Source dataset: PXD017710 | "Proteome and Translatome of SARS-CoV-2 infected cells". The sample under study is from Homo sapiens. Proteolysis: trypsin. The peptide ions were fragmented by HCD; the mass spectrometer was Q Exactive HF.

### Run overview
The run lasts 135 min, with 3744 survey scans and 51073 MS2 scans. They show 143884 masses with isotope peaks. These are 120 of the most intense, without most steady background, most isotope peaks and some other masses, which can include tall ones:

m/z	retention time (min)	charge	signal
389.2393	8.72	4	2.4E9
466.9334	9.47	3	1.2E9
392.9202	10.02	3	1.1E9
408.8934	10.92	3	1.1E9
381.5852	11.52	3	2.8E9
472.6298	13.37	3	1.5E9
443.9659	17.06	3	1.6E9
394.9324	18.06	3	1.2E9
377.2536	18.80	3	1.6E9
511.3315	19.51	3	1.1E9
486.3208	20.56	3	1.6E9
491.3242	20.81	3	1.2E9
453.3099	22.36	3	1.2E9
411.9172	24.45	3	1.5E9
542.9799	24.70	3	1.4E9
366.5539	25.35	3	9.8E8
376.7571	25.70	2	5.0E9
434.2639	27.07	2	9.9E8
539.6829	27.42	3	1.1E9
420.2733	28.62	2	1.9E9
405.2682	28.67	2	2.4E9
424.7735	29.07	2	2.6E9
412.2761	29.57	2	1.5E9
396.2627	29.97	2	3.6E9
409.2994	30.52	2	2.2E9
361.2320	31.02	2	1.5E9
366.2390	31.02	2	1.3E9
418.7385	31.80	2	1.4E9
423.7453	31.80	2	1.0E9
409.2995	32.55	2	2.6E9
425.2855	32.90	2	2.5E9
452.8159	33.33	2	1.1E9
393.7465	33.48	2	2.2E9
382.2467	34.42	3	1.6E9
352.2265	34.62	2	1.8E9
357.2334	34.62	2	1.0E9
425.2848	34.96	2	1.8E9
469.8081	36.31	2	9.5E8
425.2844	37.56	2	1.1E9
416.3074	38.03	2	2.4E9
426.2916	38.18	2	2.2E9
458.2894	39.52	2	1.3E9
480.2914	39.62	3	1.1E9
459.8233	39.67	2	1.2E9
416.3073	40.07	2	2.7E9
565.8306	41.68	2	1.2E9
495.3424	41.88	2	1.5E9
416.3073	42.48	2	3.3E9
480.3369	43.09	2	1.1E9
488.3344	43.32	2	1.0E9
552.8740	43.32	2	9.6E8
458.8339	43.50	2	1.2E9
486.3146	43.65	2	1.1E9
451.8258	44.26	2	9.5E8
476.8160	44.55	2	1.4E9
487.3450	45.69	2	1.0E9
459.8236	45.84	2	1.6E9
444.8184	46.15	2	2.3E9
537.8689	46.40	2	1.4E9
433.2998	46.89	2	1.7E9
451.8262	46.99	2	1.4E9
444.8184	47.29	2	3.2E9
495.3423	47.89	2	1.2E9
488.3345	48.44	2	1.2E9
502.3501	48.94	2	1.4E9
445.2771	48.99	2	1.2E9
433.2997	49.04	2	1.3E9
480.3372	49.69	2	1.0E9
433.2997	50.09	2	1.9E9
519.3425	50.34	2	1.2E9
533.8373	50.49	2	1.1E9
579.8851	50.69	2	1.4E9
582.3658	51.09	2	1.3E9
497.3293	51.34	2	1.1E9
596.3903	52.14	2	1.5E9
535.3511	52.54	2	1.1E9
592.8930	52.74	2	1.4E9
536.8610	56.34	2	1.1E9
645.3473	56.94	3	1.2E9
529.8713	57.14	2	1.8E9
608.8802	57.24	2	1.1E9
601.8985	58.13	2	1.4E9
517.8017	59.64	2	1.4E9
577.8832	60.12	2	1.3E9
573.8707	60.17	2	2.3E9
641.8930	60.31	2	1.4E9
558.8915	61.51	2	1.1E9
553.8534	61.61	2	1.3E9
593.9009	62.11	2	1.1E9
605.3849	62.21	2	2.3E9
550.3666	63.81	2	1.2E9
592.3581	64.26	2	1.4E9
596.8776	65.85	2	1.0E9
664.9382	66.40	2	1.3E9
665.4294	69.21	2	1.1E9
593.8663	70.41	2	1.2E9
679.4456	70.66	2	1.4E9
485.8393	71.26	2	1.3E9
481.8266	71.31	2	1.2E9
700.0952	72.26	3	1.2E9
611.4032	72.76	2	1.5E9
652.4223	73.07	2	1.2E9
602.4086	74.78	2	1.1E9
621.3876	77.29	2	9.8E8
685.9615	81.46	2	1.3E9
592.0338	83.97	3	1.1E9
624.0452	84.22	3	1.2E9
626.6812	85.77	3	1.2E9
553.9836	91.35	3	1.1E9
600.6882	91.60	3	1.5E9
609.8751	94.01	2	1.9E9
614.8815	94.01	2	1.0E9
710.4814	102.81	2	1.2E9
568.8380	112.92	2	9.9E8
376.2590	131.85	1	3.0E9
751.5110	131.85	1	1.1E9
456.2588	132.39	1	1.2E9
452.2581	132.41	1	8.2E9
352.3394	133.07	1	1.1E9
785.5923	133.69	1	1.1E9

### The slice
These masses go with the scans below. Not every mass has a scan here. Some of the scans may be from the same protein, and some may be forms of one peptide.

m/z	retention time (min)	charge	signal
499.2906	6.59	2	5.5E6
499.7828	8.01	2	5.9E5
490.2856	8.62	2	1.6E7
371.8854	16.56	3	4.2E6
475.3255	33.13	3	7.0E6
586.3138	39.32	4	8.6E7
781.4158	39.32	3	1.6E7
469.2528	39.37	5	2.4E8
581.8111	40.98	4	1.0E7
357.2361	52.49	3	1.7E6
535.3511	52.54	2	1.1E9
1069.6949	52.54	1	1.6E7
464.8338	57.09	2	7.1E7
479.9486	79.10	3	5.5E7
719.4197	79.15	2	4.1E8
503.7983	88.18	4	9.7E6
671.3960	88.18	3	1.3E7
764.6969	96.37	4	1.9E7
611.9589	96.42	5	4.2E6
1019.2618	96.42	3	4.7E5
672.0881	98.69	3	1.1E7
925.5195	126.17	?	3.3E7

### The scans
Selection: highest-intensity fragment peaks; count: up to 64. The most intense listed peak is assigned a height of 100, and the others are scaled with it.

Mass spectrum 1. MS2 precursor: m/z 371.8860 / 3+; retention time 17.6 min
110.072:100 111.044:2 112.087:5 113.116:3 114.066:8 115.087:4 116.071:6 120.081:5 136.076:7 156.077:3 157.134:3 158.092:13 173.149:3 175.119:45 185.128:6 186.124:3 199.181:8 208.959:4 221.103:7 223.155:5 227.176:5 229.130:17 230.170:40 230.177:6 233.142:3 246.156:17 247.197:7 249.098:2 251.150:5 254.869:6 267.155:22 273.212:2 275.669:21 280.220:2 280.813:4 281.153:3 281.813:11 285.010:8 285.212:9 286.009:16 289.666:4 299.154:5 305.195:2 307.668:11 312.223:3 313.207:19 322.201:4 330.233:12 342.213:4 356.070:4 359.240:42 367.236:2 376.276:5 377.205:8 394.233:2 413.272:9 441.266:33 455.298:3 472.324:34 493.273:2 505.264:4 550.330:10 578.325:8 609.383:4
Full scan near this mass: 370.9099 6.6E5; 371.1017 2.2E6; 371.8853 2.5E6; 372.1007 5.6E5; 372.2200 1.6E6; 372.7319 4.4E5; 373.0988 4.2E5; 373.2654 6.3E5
Fragment ions: 175.119 is y1 +R | 246.156 is y2 +A | 359.240 is y3 +I | 472.324 is y4 +L | 609.383 is y5 +H | 305.195 is y5^2 | 377.205 is b1 +(tmt)-M(ox) | 505.264 is b2 +Q | 158.092 is y1-NH3 | 229.130 is y2-NH3 | 342.213 is y3-NH3 | 455.298 is y4-NH3 | 441.266 is b2-CH4SO | 578.325 is b3-CH4SO | 157.134 is internal IA-CO | 185.128 is internal IA | 199.181 is internal LI-CO | 223.155 is internal HL-CO | 227.176 is internal LI | 251.150 is internal HL | 110.072 is imm H | 112.087 is imm R-NH3 | 230.170 is intact tag
Possible peptides:
- (tmt)-M(ox)QHLIAR (99%)
Protein: Pyruvate kinase PKM (PKM, P14618)

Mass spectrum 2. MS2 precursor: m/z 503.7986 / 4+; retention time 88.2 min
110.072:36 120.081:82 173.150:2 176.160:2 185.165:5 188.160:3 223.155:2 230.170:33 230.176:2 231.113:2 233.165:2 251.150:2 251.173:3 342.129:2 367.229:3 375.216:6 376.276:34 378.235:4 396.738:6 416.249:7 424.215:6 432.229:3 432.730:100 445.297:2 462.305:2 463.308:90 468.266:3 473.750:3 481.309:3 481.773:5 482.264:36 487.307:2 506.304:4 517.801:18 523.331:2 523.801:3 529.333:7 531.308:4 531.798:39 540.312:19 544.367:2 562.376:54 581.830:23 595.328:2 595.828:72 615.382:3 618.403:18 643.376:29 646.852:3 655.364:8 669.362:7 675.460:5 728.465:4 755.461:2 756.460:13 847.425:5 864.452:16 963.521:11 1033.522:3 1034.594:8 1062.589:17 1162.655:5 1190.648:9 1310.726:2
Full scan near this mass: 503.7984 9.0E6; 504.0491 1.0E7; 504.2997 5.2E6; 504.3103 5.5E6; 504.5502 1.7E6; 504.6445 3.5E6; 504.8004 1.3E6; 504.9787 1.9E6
Fragment ions: 376.276 is y1 +K(tmt) | 463.308 is y2 +S | 562.376 is y3 +V | 675.460 is y4 +L | 367.229 is b1 +(tmt)-H | 523.331 is b2 +R | 375.216 is b4^2 +PE | 864.452 is b5 +D | 432.730 is b5^2 | 963.521 is b6 +V | 482.264 is b6^2 | 1062.589 is b7 +V | 531.798 is b7^2 | 1190.648 is b8 +Q | 595.828 is b8^2 | 669.362 is b9^2 +F | 445.297 is y2-H2O | 223.155 is y2-H2O^2 | 544.367 is y3-H2O | 506.304 is b2-NH3 | 847.425 is b5-NH3 | 424.215 is b5-NH3^2 | 473.750 is b6-NH3^2 | 1034.594 is a7 | 1162.655 is a8 | 342.129 is internal PED | 110.072 is imm H | 120.081 is imm F | 230.170 is intact tag
Possible peptides:
- (tmt)-HRPEDVVQFLVSK(tmt) (99%)
Protein: HCLS1-binding protein 3 (HS1BP3, Q53T59)

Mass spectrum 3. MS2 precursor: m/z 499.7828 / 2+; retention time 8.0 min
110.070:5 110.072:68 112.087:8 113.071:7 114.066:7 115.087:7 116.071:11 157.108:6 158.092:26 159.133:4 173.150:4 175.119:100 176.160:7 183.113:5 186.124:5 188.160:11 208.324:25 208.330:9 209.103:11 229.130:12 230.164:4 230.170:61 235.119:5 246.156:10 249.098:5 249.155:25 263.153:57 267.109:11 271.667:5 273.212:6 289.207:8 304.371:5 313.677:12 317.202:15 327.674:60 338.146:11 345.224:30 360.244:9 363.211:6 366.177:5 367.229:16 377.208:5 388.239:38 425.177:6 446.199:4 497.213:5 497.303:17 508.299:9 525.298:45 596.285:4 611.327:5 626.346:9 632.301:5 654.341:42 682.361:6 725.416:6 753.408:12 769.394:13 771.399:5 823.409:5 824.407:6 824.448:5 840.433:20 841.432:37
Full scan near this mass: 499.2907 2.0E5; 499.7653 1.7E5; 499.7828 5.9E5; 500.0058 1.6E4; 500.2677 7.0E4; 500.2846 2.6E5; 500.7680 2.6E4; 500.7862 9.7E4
Fragment ions: 175.119 is y1 +R | 246.156 is y2 +A | 345.224 is y3 +V | 611.327 is y5 +HQ(deam) | 682.361 is y6 +A | 317.202 is b1 +(tmt)-S | 388.239 is b2 +A | 525.298 is b3 +H | 654.341 is b4 +Q(deam) | 327.674 is b4^2 | 753.408 is b5 +V | 377.208 is b5^2 | 824.448 is b6 +A | 157.108 is y1-H2O | 158.092 is y1-NH3 | 229.130 is y2-NH3 | 289.207 is a1 | 360.244 is a2 | 497.303 is a3 | 626.346 is a4 | 725.416 is a5 | 209.103 is internal AH | 267.109 is internal HQ(deam) | 338.146 is internal AHQ(deam) | 366.177 is internal HQ(deam)V | 110.072 is imm H | 112.087 is imm R-NH3 | 230.170 is intact tag
Possible peptides:
- (tmt)-SAHQ(deam)VAR (99%)
Protein: Pyruvate kinase PKM (PKM, P14618)

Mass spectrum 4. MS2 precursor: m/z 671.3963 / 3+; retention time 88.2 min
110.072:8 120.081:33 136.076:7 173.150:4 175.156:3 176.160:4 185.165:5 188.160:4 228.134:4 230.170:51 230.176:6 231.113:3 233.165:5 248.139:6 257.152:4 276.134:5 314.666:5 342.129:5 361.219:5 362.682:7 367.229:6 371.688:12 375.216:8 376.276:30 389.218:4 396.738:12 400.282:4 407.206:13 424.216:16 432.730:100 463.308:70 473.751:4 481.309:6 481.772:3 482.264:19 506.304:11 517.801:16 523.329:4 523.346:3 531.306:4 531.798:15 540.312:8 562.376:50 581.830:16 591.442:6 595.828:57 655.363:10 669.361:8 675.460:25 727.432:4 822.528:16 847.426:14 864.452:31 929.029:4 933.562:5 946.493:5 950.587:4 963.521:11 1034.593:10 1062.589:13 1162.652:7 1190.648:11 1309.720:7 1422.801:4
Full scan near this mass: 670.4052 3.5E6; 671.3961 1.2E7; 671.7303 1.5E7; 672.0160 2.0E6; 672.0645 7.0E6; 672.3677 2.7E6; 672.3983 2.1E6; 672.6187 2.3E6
Same neutral mass as scan 2, in a different charge state and at about the same time. The peaks in common include scan 2's b7^2, b8, b8^2, b9^2, y1, y2, y3 and y4.
Fragment ions: 376.276 is y1 +K(tmt) | 463.308 is y2 +S | 562.376 is y3 +V | 675.460 is y4 +L | 822.528 is y5 +F | 950.587 is y6 +Q | 367.229 is b1 +(tmt)-H | 523.329 is b2 +R | 375.216 is b4^2 +PE | 864.452 is b5 +D | 432.730 is b5^2 | 963.521 is b6 +V | 482.264 is b6^2 | 1062.589 is b7 +V | 531.798 is b7^2 | 1190.648 is b8 +Q | 595.828 is b8^2 | 669.361 is b9^2 +F | 933.562 is y6-NH3 | 506.304 is b2-NH3 | 847.426 is b5-NH3 | 424.216 is b5-NH3^2 | 946.493 is b6-NH3 | 473.751 is b6-NH3^2 | 1034.593 is a7 | 1162.652 is a8 | 228.134 is internal VQ | 248.139 is internal QF-CO | 276.134 is internal QF | 342.129 is internal PED | 389.218 is internal QFL | 110.072 is imm H | 120.081 is imm F | 230.170 is intact tag
Possible peptides:
- (tmt)-HRPEDVVQFLVSK(tmt) (99%)
Protein: HCLS1-binding protein 3 (HS1BP3, Q53T59)

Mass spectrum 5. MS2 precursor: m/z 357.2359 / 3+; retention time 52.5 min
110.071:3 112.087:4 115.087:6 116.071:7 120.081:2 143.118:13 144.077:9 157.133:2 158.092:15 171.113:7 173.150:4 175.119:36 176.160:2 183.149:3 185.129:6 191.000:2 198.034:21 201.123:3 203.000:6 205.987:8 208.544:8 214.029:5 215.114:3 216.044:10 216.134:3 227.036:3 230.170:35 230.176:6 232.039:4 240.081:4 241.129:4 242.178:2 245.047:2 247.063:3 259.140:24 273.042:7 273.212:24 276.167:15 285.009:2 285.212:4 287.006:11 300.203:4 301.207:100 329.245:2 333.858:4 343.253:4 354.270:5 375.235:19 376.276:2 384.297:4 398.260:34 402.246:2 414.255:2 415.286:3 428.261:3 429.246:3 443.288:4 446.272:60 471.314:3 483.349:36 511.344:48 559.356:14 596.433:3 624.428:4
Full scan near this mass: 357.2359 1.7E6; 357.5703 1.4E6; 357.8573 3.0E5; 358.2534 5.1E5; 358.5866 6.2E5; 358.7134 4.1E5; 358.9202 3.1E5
Fragment ions: 175.119 is y1 +R | 276.167 is y2 +T | 375.235 is y3 +V | 446.272 is y4 +A | 559.356 is y5 +I | 301.207 is b1 +(tmt)-A | 398.260 is b2 +P | 511.344 is b3 +I | 624.428 is b4 +I | 158.092 is y1-NH3 | 259.140 is y2-NH3 | 428.261 is y4-H2O | 429.246 is y4-NH3 | 273.212 is a1 | 483.349 is a3 | 596.433 is a4 | 143.118 is internal AV-CO | 157.133 is internal IA-CO | 171.113 is internal AV | 185.129 is internal IA | 201.123 is internal VT | 112.087 is imm R-NH3 | 230.170 is intact tag
Possible peptides:
- (tmt)-APIIAVTR (99%)
Protein: Pyruvate kinase PKM (PKM, P14618)

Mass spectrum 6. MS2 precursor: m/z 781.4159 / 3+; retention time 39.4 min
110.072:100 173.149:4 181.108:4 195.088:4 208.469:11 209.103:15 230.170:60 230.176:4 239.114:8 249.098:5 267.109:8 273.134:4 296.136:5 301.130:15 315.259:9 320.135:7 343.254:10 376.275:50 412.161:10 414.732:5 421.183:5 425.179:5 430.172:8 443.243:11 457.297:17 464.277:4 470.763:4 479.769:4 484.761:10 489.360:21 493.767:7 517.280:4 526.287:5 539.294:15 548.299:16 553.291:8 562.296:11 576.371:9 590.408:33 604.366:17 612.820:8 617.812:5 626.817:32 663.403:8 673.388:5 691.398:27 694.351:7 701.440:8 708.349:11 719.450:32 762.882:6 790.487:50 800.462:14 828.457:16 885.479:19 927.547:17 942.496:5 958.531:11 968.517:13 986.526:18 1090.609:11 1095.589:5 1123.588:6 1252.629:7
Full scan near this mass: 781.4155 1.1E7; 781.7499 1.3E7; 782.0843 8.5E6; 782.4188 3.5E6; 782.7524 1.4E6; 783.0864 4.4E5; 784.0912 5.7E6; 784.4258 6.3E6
Fragment ions: 376.275 is y1 +K(tmt) | 489.360 is y2 +I | 590.408 is y3 +T | 719.450 is y4 +E | 790.487 is y5 +A | 927.547 is y6 +H | 464.277 is y6^2 | 1090.609 is y7 +Y | 343.254 is b1 +(tmt)-L | 457.297 is b2 +N | 604.366 is b3 +F | 691.398 is b4 +S | 828.457 is b5 +H | 414.732 is b5^2 | 885.479 is b6 +G | 443.243 is b6^2 | 986.526 is b7 +T | 493.767 is b7^2 | 1123.588 is b8 +H | 562.296 is b8^2 | 1252.629 is b9 +E | 626.817 is b9^2 | 708.349 is b10^2 +Y | 701.440 is y4-H2O | 673.388 is b4-H2O | 968.517 is b7-H2O | 484.761 is b7-H2O^2 | 553.291 is b8-H2O^2 | 617.812 is b9-H2O^2 | 315.259 is a1 | 576.371 is a3 | 663.403 is a4 | 800.462 is a5 | 958.531 is a7 | 1095.589 is a8 | 181.108 is internal HA-CO | 195.088 is internal HG | 209.103 is internal HA | 239.114 is internal TH | 249.098 is internal HE-H2O | 267.109 is internal HE | 273.134 is internal YH-CO | 296.136 is internal HGT | 301.130 is internal YH | 412.161 is internal HEY-H2O | 425.179 is internal GTHE | 430.172 is internal HEY | 110.072 is imm H | 230.170 is intact tag
Possible peptides:
- (tmt)-LNFSHGTHEYHAETIK(tmt) (99%)
Protein: Pyruvate kinase PKM (PKM, P14618)

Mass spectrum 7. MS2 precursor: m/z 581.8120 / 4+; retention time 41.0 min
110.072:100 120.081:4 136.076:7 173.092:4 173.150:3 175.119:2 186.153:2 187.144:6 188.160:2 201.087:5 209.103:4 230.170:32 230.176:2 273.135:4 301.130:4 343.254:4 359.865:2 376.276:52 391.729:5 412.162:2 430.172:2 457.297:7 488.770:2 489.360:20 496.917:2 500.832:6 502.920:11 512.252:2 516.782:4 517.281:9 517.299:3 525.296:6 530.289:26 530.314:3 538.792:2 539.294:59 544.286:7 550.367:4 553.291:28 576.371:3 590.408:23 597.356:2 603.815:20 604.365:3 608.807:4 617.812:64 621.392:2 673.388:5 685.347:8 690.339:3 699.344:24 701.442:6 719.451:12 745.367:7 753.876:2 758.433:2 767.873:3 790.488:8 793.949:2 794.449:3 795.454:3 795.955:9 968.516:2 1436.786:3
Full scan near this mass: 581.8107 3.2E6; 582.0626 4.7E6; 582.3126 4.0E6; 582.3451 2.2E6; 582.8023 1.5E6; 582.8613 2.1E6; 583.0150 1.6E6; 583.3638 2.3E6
Relative to scan 6, the neutral mass is about 18.01 Da lighter. Recurring here: that scan's b1, b2, b3, y1, y2, y3, y4 and y5. Shifted by that mass, divided by the ion's charge: scan 6's b4 to 673.388, b7 to 968.516, b8^2 to 553.291, b9^2 to 617.812, b10^2 to 699.344.
Fragment ions: 376.276 is y1 +K(tmt) | 489.360 is y2 +I | 590.408 is y3 +T | 719.451 is y4 +E | 790.488 is y5 +A | 343.254 is b1 +(tmt)-L | 457.297 is b2 +N | 604.365 is b3 +F | 673.388 is b4 +S(-h2o) | 968.516 is b7 +HGT | 553.291 is b8^2 +H | 617.812 is b9^2 +E | 699.344 is b10^2 +Y | 767.873 is b11^2 +H | 512.252 is b11^3 | 701.442 is y4-H2O | 544.286 is b8-H2O^2 | 608.807 is b9-H2O^2 | 690.339 is b10-H2O^2 | 576.371 is a3 | 173.092 is internal AE-CO | 201.087 is internal AE | 209.103 is internal HA | 273.135 is internal YH-CO | 301.130 is internal YH | 412.162 is internal HEY-H2O | 430.172 is internal HEY | 110.072 is imm H | 120.081 is imm F | 136.076 is imm Y | 230.170 is intact tag
Possible peptides:
- (tmt)-LNFS(-h2o)HGTHEYHAETIK(tmt) (75%)
- (tmt)-LNFSHGT(-h2o)HEYHAETIK(tmt) (15%)
The doubt is over which residue is modified.
Protein: Pyruvate kinase PKM (PKM, P14618)

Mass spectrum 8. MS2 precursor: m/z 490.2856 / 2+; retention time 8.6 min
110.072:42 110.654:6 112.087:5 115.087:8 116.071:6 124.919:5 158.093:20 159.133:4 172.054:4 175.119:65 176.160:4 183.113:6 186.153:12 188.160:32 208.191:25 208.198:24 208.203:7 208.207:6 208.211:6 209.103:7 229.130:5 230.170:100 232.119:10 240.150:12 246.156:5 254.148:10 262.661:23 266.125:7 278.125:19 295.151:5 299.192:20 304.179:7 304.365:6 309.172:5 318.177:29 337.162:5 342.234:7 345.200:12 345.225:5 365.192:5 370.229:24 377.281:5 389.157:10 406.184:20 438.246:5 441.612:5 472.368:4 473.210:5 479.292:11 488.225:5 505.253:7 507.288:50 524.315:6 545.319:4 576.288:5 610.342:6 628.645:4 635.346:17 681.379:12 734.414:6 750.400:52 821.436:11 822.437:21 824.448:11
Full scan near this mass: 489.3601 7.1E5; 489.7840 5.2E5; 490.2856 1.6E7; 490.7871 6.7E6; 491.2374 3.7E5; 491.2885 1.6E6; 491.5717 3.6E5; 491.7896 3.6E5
Against scan 3, the neutral mass is about 18.99 Da lighter. Shared peaks include scan 3's y1, y2 and y3. Moved by the same mass, divided by the ion's charge: scan 3's b4 to 635.346, b4^2 to 318.177, b5 to 734.414.
Fragment ions: 175.119 is y1 +R | 246.156 is y2 +A | 345.225 is y3 +V | 610.342 is y5 +HQ | 681.379 is y6 +A | 299.192 is b1 +(tmt)-S(-h2o) | 370.229 is b2 +A | 507.288 is b3 +H | 635.346 is b4 +Q | 318.177 is b4^2 | 734.414 is b5 +V | 158.093 is y1-NH3 | 229.130 is y2-NH3 | 309.172 is b4-H2O^2 | 342.234 is a2 | 479.292 is a3 | 337.162 is internal AHQ | 365.192 is internal HQV | 110.072 is imm H | 112.087 is imm R-NH3 | 230.170 is intact tag
Possible peptides:
- (tmt)-S(-h2o)AHQVAR (90%)
Protein: Pyruvate kinase PKM (PKM, P14618)

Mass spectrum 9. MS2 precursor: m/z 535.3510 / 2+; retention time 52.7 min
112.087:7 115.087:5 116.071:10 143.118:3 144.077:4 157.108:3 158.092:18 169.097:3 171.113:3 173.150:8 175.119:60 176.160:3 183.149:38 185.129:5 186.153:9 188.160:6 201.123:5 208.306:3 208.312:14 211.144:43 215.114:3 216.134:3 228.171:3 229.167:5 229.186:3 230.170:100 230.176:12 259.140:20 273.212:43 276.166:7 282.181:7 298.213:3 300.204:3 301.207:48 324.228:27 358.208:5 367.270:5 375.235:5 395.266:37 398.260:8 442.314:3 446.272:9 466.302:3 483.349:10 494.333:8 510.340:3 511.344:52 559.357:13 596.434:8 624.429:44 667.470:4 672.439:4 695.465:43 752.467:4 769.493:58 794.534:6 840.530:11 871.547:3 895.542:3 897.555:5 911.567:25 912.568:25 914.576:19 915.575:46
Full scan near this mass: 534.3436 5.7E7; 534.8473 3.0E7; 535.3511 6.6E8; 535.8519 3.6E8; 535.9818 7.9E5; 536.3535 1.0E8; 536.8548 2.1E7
The same neutral mass as scan 5, at another charge and at about the same time. Recurring here: scan 5's b2, b3, b4, y1, y2, y3, y4 and y5.
Fragment ions: 175.119 is y1 +R | 276.166 is y2 +T | 375.235 is y3 +V | 446.272 is y4 +A | 559.357 is y5 +I | 672.439 is y6 +I | 769.493 is y7 +P | 301.207 is b1 +(tmt)-A | 398.260 is b2 +P | 511.344 is b3 +I | 624.429 is b4 +I | 695.465 is b5 +A | 794.534 is b6 +V | 157.108 is y1-H2O | 158.092 is y1-NH3 | 259.140 is y2-NH3 | 358.208 is y3-NH3 | 752.467 is y7-NH3 | 273.212 is a1 | 483.349 is a3 | 596.434 is a4 | 667.470 is a5 | 143.118 is internal AV-CO | 171.113 is internal AV | 183.149 is internal PI-CO | 185.129 is internal IA | 201.123 is internal VT | 211.144 is internal PI | 298.213 is internal IIA | 324.228 is internal PII | 395.266 is internal PIIA | 494.333 is internal PIIAV | 112.087 is imm R-NH3 | 230.170 is intact tag
Possible peptides:
- (tmt)-APIIAVTR (99%)
Protein: Pyruvate kinase PKM (PKM, P14618)

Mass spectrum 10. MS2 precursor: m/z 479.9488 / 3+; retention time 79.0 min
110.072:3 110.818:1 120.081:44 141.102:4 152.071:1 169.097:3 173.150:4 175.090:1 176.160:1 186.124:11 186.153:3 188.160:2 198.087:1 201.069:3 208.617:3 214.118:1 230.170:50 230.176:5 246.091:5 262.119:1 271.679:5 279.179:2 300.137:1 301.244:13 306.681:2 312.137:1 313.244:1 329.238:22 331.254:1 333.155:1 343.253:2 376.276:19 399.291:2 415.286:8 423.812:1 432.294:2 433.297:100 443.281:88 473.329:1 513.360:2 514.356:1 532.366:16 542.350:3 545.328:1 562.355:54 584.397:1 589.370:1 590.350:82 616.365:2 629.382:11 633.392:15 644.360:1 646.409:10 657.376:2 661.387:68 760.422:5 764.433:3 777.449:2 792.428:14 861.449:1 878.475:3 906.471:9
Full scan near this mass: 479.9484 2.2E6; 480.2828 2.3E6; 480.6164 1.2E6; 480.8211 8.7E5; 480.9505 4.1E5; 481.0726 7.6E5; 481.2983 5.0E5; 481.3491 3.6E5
Fragment ions: 376.276 is y1 +K(tmt) | 433.297 is y2 +G | 532.366 is y3 +V | 646.409 is y4 +N | 777.449 is y5 +M | 329.238 is b1 +(tmt)-V | 443.281 is b2 +N | 590.350 is b3 +F | 661.387 is b4 +A | 792.428 is b5 +M | 906.471 is b6 +N | 514.356 is y3-H2O | 629.382 is y4-NH3 | 760.422 is y5-NH3 | 644.360 is b4-NH3 | 301.244 is a1 | 415.286 is a2 | 562.355 is a3 | 633.392 is a4 | 764.433 is a5 | 878.475 is a6 | 186.124 is internal NV-CO | 214.118 is internal NV | 246.091 is internal MN | 262.119 is internal NF | 333.155 is internal NFA | 120.081 is imm F | 230.170 is intact tag
Possible peptides:
- (tmt)-VNFAMNVGK(tmt) (99%)
Protein: Pyruvate kinase PKM (PKM, P14618)

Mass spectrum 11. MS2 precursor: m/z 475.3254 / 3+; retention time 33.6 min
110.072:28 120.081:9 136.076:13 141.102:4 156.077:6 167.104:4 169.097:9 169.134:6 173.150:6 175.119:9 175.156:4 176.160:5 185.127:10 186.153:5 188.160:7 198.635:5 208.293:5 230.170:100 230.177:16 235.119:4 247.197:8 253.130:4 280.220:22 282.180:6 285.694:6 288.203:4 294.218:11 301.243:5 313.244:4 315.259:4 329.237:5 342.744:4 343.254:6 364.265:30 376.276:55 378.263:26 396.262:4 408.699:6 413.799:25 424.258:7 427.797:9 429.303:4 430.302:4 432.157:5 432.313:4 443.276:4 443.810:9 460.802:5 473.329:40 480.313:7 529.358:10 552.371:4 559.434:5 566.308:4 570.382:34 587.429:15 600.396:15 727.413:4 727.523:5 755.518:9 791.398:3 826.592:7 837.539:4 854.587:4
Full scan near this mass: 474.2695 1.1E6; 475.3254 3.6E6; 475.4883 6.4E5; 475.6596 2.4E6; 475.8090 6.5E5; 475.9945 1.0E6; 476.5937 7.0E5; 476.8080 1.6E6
Fragment ions: 376.276 is y1 +K(tmt) | 473.329 is y2 +P | 570.382 is y3 +P | 285.694 is y3^2 | 837.539 is y6 +PAV | 587.429 is b1 +(tmt)-K(tmt) | 294.218 is b1^2 | 342.744 is b2^2 +P | 755.518 is b3 +A | 378.263 is b3^2 | 854.587 is b4 +V | 427.797 is b4^2 | 552.371 is y3-H2O | 559.434 is a1 | 727.523 is a3 | 826.592 is a4 | 230.170 is intact tag
Possible peptides:
- (tmt)-K(tmt)PAVPPK(tmt) (99%)
Protein: HCLS1-binding protein 3 (HS1BP3, Q53T59)

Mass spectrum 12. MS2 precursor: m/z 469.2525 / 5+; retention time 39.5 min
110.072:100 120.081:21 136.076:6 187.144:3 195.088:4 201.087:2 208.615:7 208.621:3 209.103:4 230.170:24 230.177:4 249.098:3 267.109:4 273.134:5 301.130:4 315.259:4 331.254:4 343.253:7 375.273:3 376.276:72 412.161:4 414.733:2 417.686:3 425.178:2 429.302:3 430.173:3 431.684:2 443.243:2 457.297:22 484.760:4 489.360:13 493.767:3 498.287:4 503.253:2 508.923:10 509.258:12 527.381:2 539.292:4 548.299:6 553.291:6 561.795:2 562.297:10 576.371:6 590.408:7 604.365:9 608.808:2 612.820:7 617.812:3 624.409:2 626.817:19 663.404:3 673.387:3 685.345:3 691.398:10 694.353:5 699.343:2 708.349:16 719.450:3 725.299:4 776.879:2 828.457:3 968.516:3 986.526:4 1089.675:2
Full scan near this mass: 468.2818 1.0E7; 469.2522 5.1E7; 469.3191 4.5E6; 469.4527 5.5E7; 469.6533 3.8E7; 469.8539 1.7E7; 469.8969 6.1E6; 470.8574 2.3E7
Same neutral mass as scan 6, in a different charge state and at about the same time. The peaks in common include that scan's b7^2, b8^2, b9^2, b10^2, y1, y2, y3 and y4.
Fragment ions: 376.276 is y1 +K(tmt) | 489.360 is y2 +I | 590.408 is y3 +T | 719.450 is y4 +E | 343.253 is b1 +(tmt)-L | 457.297 is b2 +N | 604.365 is b3 +F | 691.398 is b4 +S | 828.457 is b5 +H | 414.733 is b5^2 | 443.243 is b6^2 +G | 986.526 is b7 +T | 493.767 is b7^2 | 562.297 is b8^2 +H | 626.817 is b9^2 +E | 708.349 is b10^2 +Y | 776.879 is b11^2 +H | 673.387 is b4-H2O | 968.516 is b7-H2O | 484.760 is b7-H2O^2 | 553.291 is b8-H2O^2 | 617.812 is b9-H2O^2 | 699.343 is b10-H2O^2 | 315.259 is a1 | 429.302 is a2 | 576.371 is a3 | 663.404 is a4 | 195.088 is internal HG | 201.087 is internal AE | 209.103 is internal HA | 249.098 is internal HE-H2O | 267.109 is internal HE | 273.134 is internal YH-CO | 301.130 is internal YH | 412.161 is internal HEY-H2O | 425.178 is internal GTHE | 430.173 is internal HEY | 110.072 is imm H | 120.081 is imm F | 136.076 is imm Y | 230.170 is intact tag
Possible peptides:
- (tmt)-LNFSHGTHEYHAETIK(tmt) (99%)
Protein: Pyruvate kinase PKM (PKM, P14618)

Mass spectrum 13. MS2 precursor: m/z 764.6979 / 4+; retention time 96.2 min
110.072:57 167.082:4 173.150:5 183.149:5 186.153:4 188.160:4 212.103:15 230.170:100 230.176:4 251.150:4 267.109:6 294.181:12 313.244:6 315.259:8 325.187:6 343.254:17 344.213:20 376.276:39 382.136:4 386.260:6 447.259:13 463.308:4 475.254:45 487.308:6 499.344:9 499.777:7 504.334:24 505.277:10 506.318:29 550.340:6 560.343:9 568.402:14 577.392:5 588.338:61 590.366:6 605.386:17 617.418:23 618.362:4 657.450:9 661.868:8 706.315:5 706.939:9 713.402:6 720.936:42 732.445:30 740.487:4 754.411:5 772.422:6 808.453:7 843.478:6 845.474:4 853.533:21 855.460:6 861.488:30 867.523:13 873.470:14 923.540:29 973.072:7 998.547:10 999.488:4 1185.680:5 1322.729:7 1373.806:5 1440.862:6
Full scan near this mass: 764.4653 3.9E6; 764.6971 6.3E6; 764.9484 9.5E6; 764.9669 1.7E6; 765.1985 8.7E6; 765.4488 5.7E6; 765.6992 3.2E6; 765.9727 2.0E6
Fragment ions: 376.276 is y1 +K(tmt) | 504.334 is y2 +Q | 617.418 is y3 +I | 732.445 is y4 +D | 861.488 is y5 +E | 998.547 is y6 +H | 499.777 is y6^2 | 1322.729 is y9 +PNL | 661.868 is y9^2 | 808.453 is y12^2 +PPV | 344.213 is b1 +(tmt)-N | 475.254 is b2 +M | 588.338 is b3 +L | 772.422 is b5 +PS | 873.470 is b6 +T | 1440.862 is b9 +PLK(tmt) | 720.936 is b9^2 | 867.523 is b12^2 +PPV | 973.072 is b14^2 +PN | 487.308 is y2-NH3 | 843.478 is y5-H2O | 754.411 is b5-H2O | 855.460 is b6-H2O | 447.259 is a2 | 560.343 is a3 | 845.474 is a6 | 212.103 is internal PN | 251.150 is internal LH | 267.109 is internal HE | 294.181 is internal PPV | 325.187 is internal PNL | 382.136 is internal HED | 505.277 is internal PPVPN | 568.402 is internal PLK(tmt) | 618.362 is internal PPVPNL | 706.315 is internal PNLHED | 853.533 is internal PSTPLK(tmt) | 110.072 is imm H | 230.170 is intact tag
Possible peptides:
- (tmt)-NMLPSTPLK(tmt)PPVPNLHEDIQK(tmt) (99%)
Protein: Protein transport protein Sec24A (SEC24A, O95486)

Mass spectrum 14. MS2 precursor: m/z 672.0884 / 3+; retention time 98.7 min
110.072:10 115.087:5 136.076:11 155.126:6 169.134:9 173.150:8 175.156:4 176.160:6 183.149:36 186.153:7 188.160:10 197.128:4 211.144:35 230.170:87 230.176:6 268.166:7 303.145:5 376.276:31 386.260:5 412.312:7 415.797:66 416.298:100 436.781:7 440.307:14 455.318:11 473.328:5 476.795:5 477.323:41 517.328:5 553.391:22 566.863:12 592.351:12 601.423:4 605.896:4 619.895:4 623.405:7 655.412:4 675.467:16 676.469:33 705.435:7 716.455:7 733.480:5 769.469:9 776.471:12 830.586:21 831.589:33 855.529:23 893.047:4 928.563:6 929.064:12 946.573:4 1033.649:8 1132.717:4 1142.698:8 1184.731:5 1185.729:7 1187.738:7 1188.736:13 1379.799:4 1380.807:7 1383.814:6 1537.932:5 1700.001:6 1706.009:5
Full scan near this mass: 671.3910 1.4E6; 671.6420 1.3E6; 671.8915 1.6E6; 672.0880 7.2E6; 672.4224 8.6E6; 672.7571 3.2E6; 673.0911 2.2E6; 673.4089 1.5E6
Fragment ions: 376.276 is y1 +K(tmt) | 477.323 is y2 +T | 592.351 is y3 +D | 705.435 is y4 +L | 776.471 is y5 +A | 946.573 is y7 +AV | 1142.698 is y9 +PV | 440.307 is b2 +(tmt)-PI | 553.391 is b3 +L | 716.455 is b4 +Y | 436.781 is b5^2 +R | 619.895 is b9^2 | 655.412 is b10^2 +A | 1537.932 is b12 +LD | 769.469 is b12^2 | 928.563 is y7-H2O | 855.529 is b5-NH3 | 476.795 is b6-NH3^2 | 412.312 is a2 | 268.166 is internal PVA | 136.076 is imm Y | 230.170 is intact tag
Possible peptides:
- (tmt)-PILYRPVAVALDTK(tmt) (99%)
Protein: Pyruvate kinase PKM (PKM, P14618)

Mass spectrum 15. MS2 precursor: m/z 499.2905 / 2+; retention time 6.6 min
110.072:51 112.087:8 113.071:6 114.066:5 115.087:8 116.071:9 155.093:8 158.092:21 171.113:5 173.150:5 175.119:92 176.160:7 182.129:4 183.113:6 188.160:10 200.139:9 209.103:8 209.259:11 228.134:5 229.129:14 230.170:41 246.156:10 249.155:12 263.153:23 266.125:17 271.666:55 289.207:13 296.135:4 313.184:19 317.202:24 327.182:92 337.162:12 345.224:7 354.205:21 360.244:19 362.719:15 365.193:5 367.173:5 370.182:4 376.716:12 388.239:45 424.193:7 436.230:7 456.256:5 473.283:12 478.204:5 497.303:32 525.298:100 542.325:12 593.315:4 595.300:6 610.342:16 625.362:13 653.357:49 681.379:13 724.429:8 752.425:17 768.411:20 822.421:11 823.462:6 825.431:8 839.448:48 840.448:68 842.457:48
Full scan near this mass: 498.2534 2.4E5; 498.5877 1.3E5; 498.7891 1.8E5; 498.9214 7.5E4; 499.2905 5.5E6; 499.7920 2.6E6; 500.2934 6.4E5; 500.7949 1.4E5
Compared with scan 3, the neutral mass is about 0.98 Da lighter. Shared peaks include that scan's b1, b2, b3, y1, y2 and y3. Moved by the same mass, divided by the ion's charge: scan 3's b4 to 653.357, b4^2 to 327.182, b5 to 752.425, b5^2 to 376.716, b6 to 823.462.
Fragment ions: 175.119 is y1 +R | 246.156 is y2 +A | 345.224 is y3 +V | 473.283 is y4 +Q | 610.342 is y5 +H | 681.379 is y6 +A | 317.202 is b1 +(tmt)-S | 388.239 is b2 +A | 525.298 is b3 +H | 653.357 is b4 +Q | 327.182 is b4^2 | 752.425 is b5 +V | 376.716 is b5^2 | 823.462 is b6 +A | 158.092 is y1-NH3 | 229.129 is y2-NH3 | 456.256 is y4-NH3 | 593.315 is y5-NH3 | 289.207 is a1 | 360.244 is a2 | 497.303 is a3 | 625.362 is a4 | 724.429 is a5 | 171.113 is internal VA | 200.139 is internal QV-CO | 209.103 is internal AH | 228.134 is internal QV | 266.125 is internal HQ | 337.162 is internal AHQ | 365.193 is internal HQV | 436.230 is internal AHQV | 110.072 is imm H | 112.087 is imm R-NH3 | 230.170 is intact tag
Possible peptides:
- (tmt)-SAHQVAR (99%)
Protein: Pyruvate kinase PKM (PKM, P14618)

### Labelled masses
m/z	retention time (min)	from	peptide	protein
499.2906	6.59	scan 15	(tmt)-SAHQVAR	PKM
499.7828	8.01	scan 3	(tmt)-SAHQ(deam)VAR	PKM
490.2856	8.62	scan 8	(tmt)-S(-h2o)AHQVAR	PKM
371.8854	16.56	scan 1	(tmt)-M(ox)QHLIAR	PKM
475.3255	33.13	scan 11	(tmt)-K(tmt)PAVPPK(tmt)	HS1BP3
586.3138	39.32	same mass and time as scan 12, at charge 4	(tmt)-LNFSHGTHEYHAETIK(tmt)	PKM
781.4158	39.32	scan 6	(tmt)-LNFSHGTHEYHAETIK(tmt)	PKM
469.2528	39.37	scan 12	(tmt)-LNFSHGTHEYHAETIK(tmt)	PKM
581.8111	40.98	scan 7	(tmt)-LNFS(-h2o)HGTHEYHAETIK(tmt) (site uncertain)	PKM
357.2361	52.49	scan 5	(tmt)-APIIAVTR	PKM
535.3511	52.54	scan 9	(tmt)-APIIAVTR	PKM
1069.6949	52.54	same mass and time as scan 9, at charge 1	(tmt)-APIIAVTR	PKM
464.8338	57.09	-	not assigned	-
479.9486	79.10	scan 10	(tmt)-VNFAMNVGK(tmt)	PKM
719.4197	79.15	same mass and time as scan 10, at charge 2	(tmt)-VNFAMNVGK(tmt)	PKM
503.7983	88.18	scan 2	(tmt)-HRPEDVVQFLVSK(tmt)	HS1BP3
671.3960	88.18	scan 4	(tmt)-HRPEDVVQFLVSK(tmt)	HS1BP3
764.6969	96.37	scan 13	(tmt)-NMLPSTPLK(tmt)PPVPNLHEDIQK(tmt)	SEC24A
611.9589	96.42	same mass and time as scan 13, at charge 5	(tmt)-NMLPSTPLK(tmt)PPVPNLHEDIQK(tmt)	SEC24A
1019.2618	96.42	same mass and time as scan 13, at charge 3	(tmt)-NMLPSTPLK(tmt)PPVPNLHEDIQK(tmt)	SEC24A
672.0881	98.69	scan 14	(tmt)-PILYRPVAVALDTK(tmt)	PKM
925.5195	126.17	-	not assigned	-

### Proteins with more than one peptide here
- Scans 1, 3, 5, 6, 7, 8, 9, 10, 12, 14 and 15: 6 peptides of Pyruvate kinase PKM (PKM, P14618). These scans cover residues 74-89, 102-115, 377-383, 437-443, 448-455 and 490-498 of its 531 residues.
- Scans 2, 4 and 11: 2 peptides of HCLS1-binding protein 3 (HS1BP3, Q53T59). These scans cover residues 57-69 and 343-349 of its 392 residues.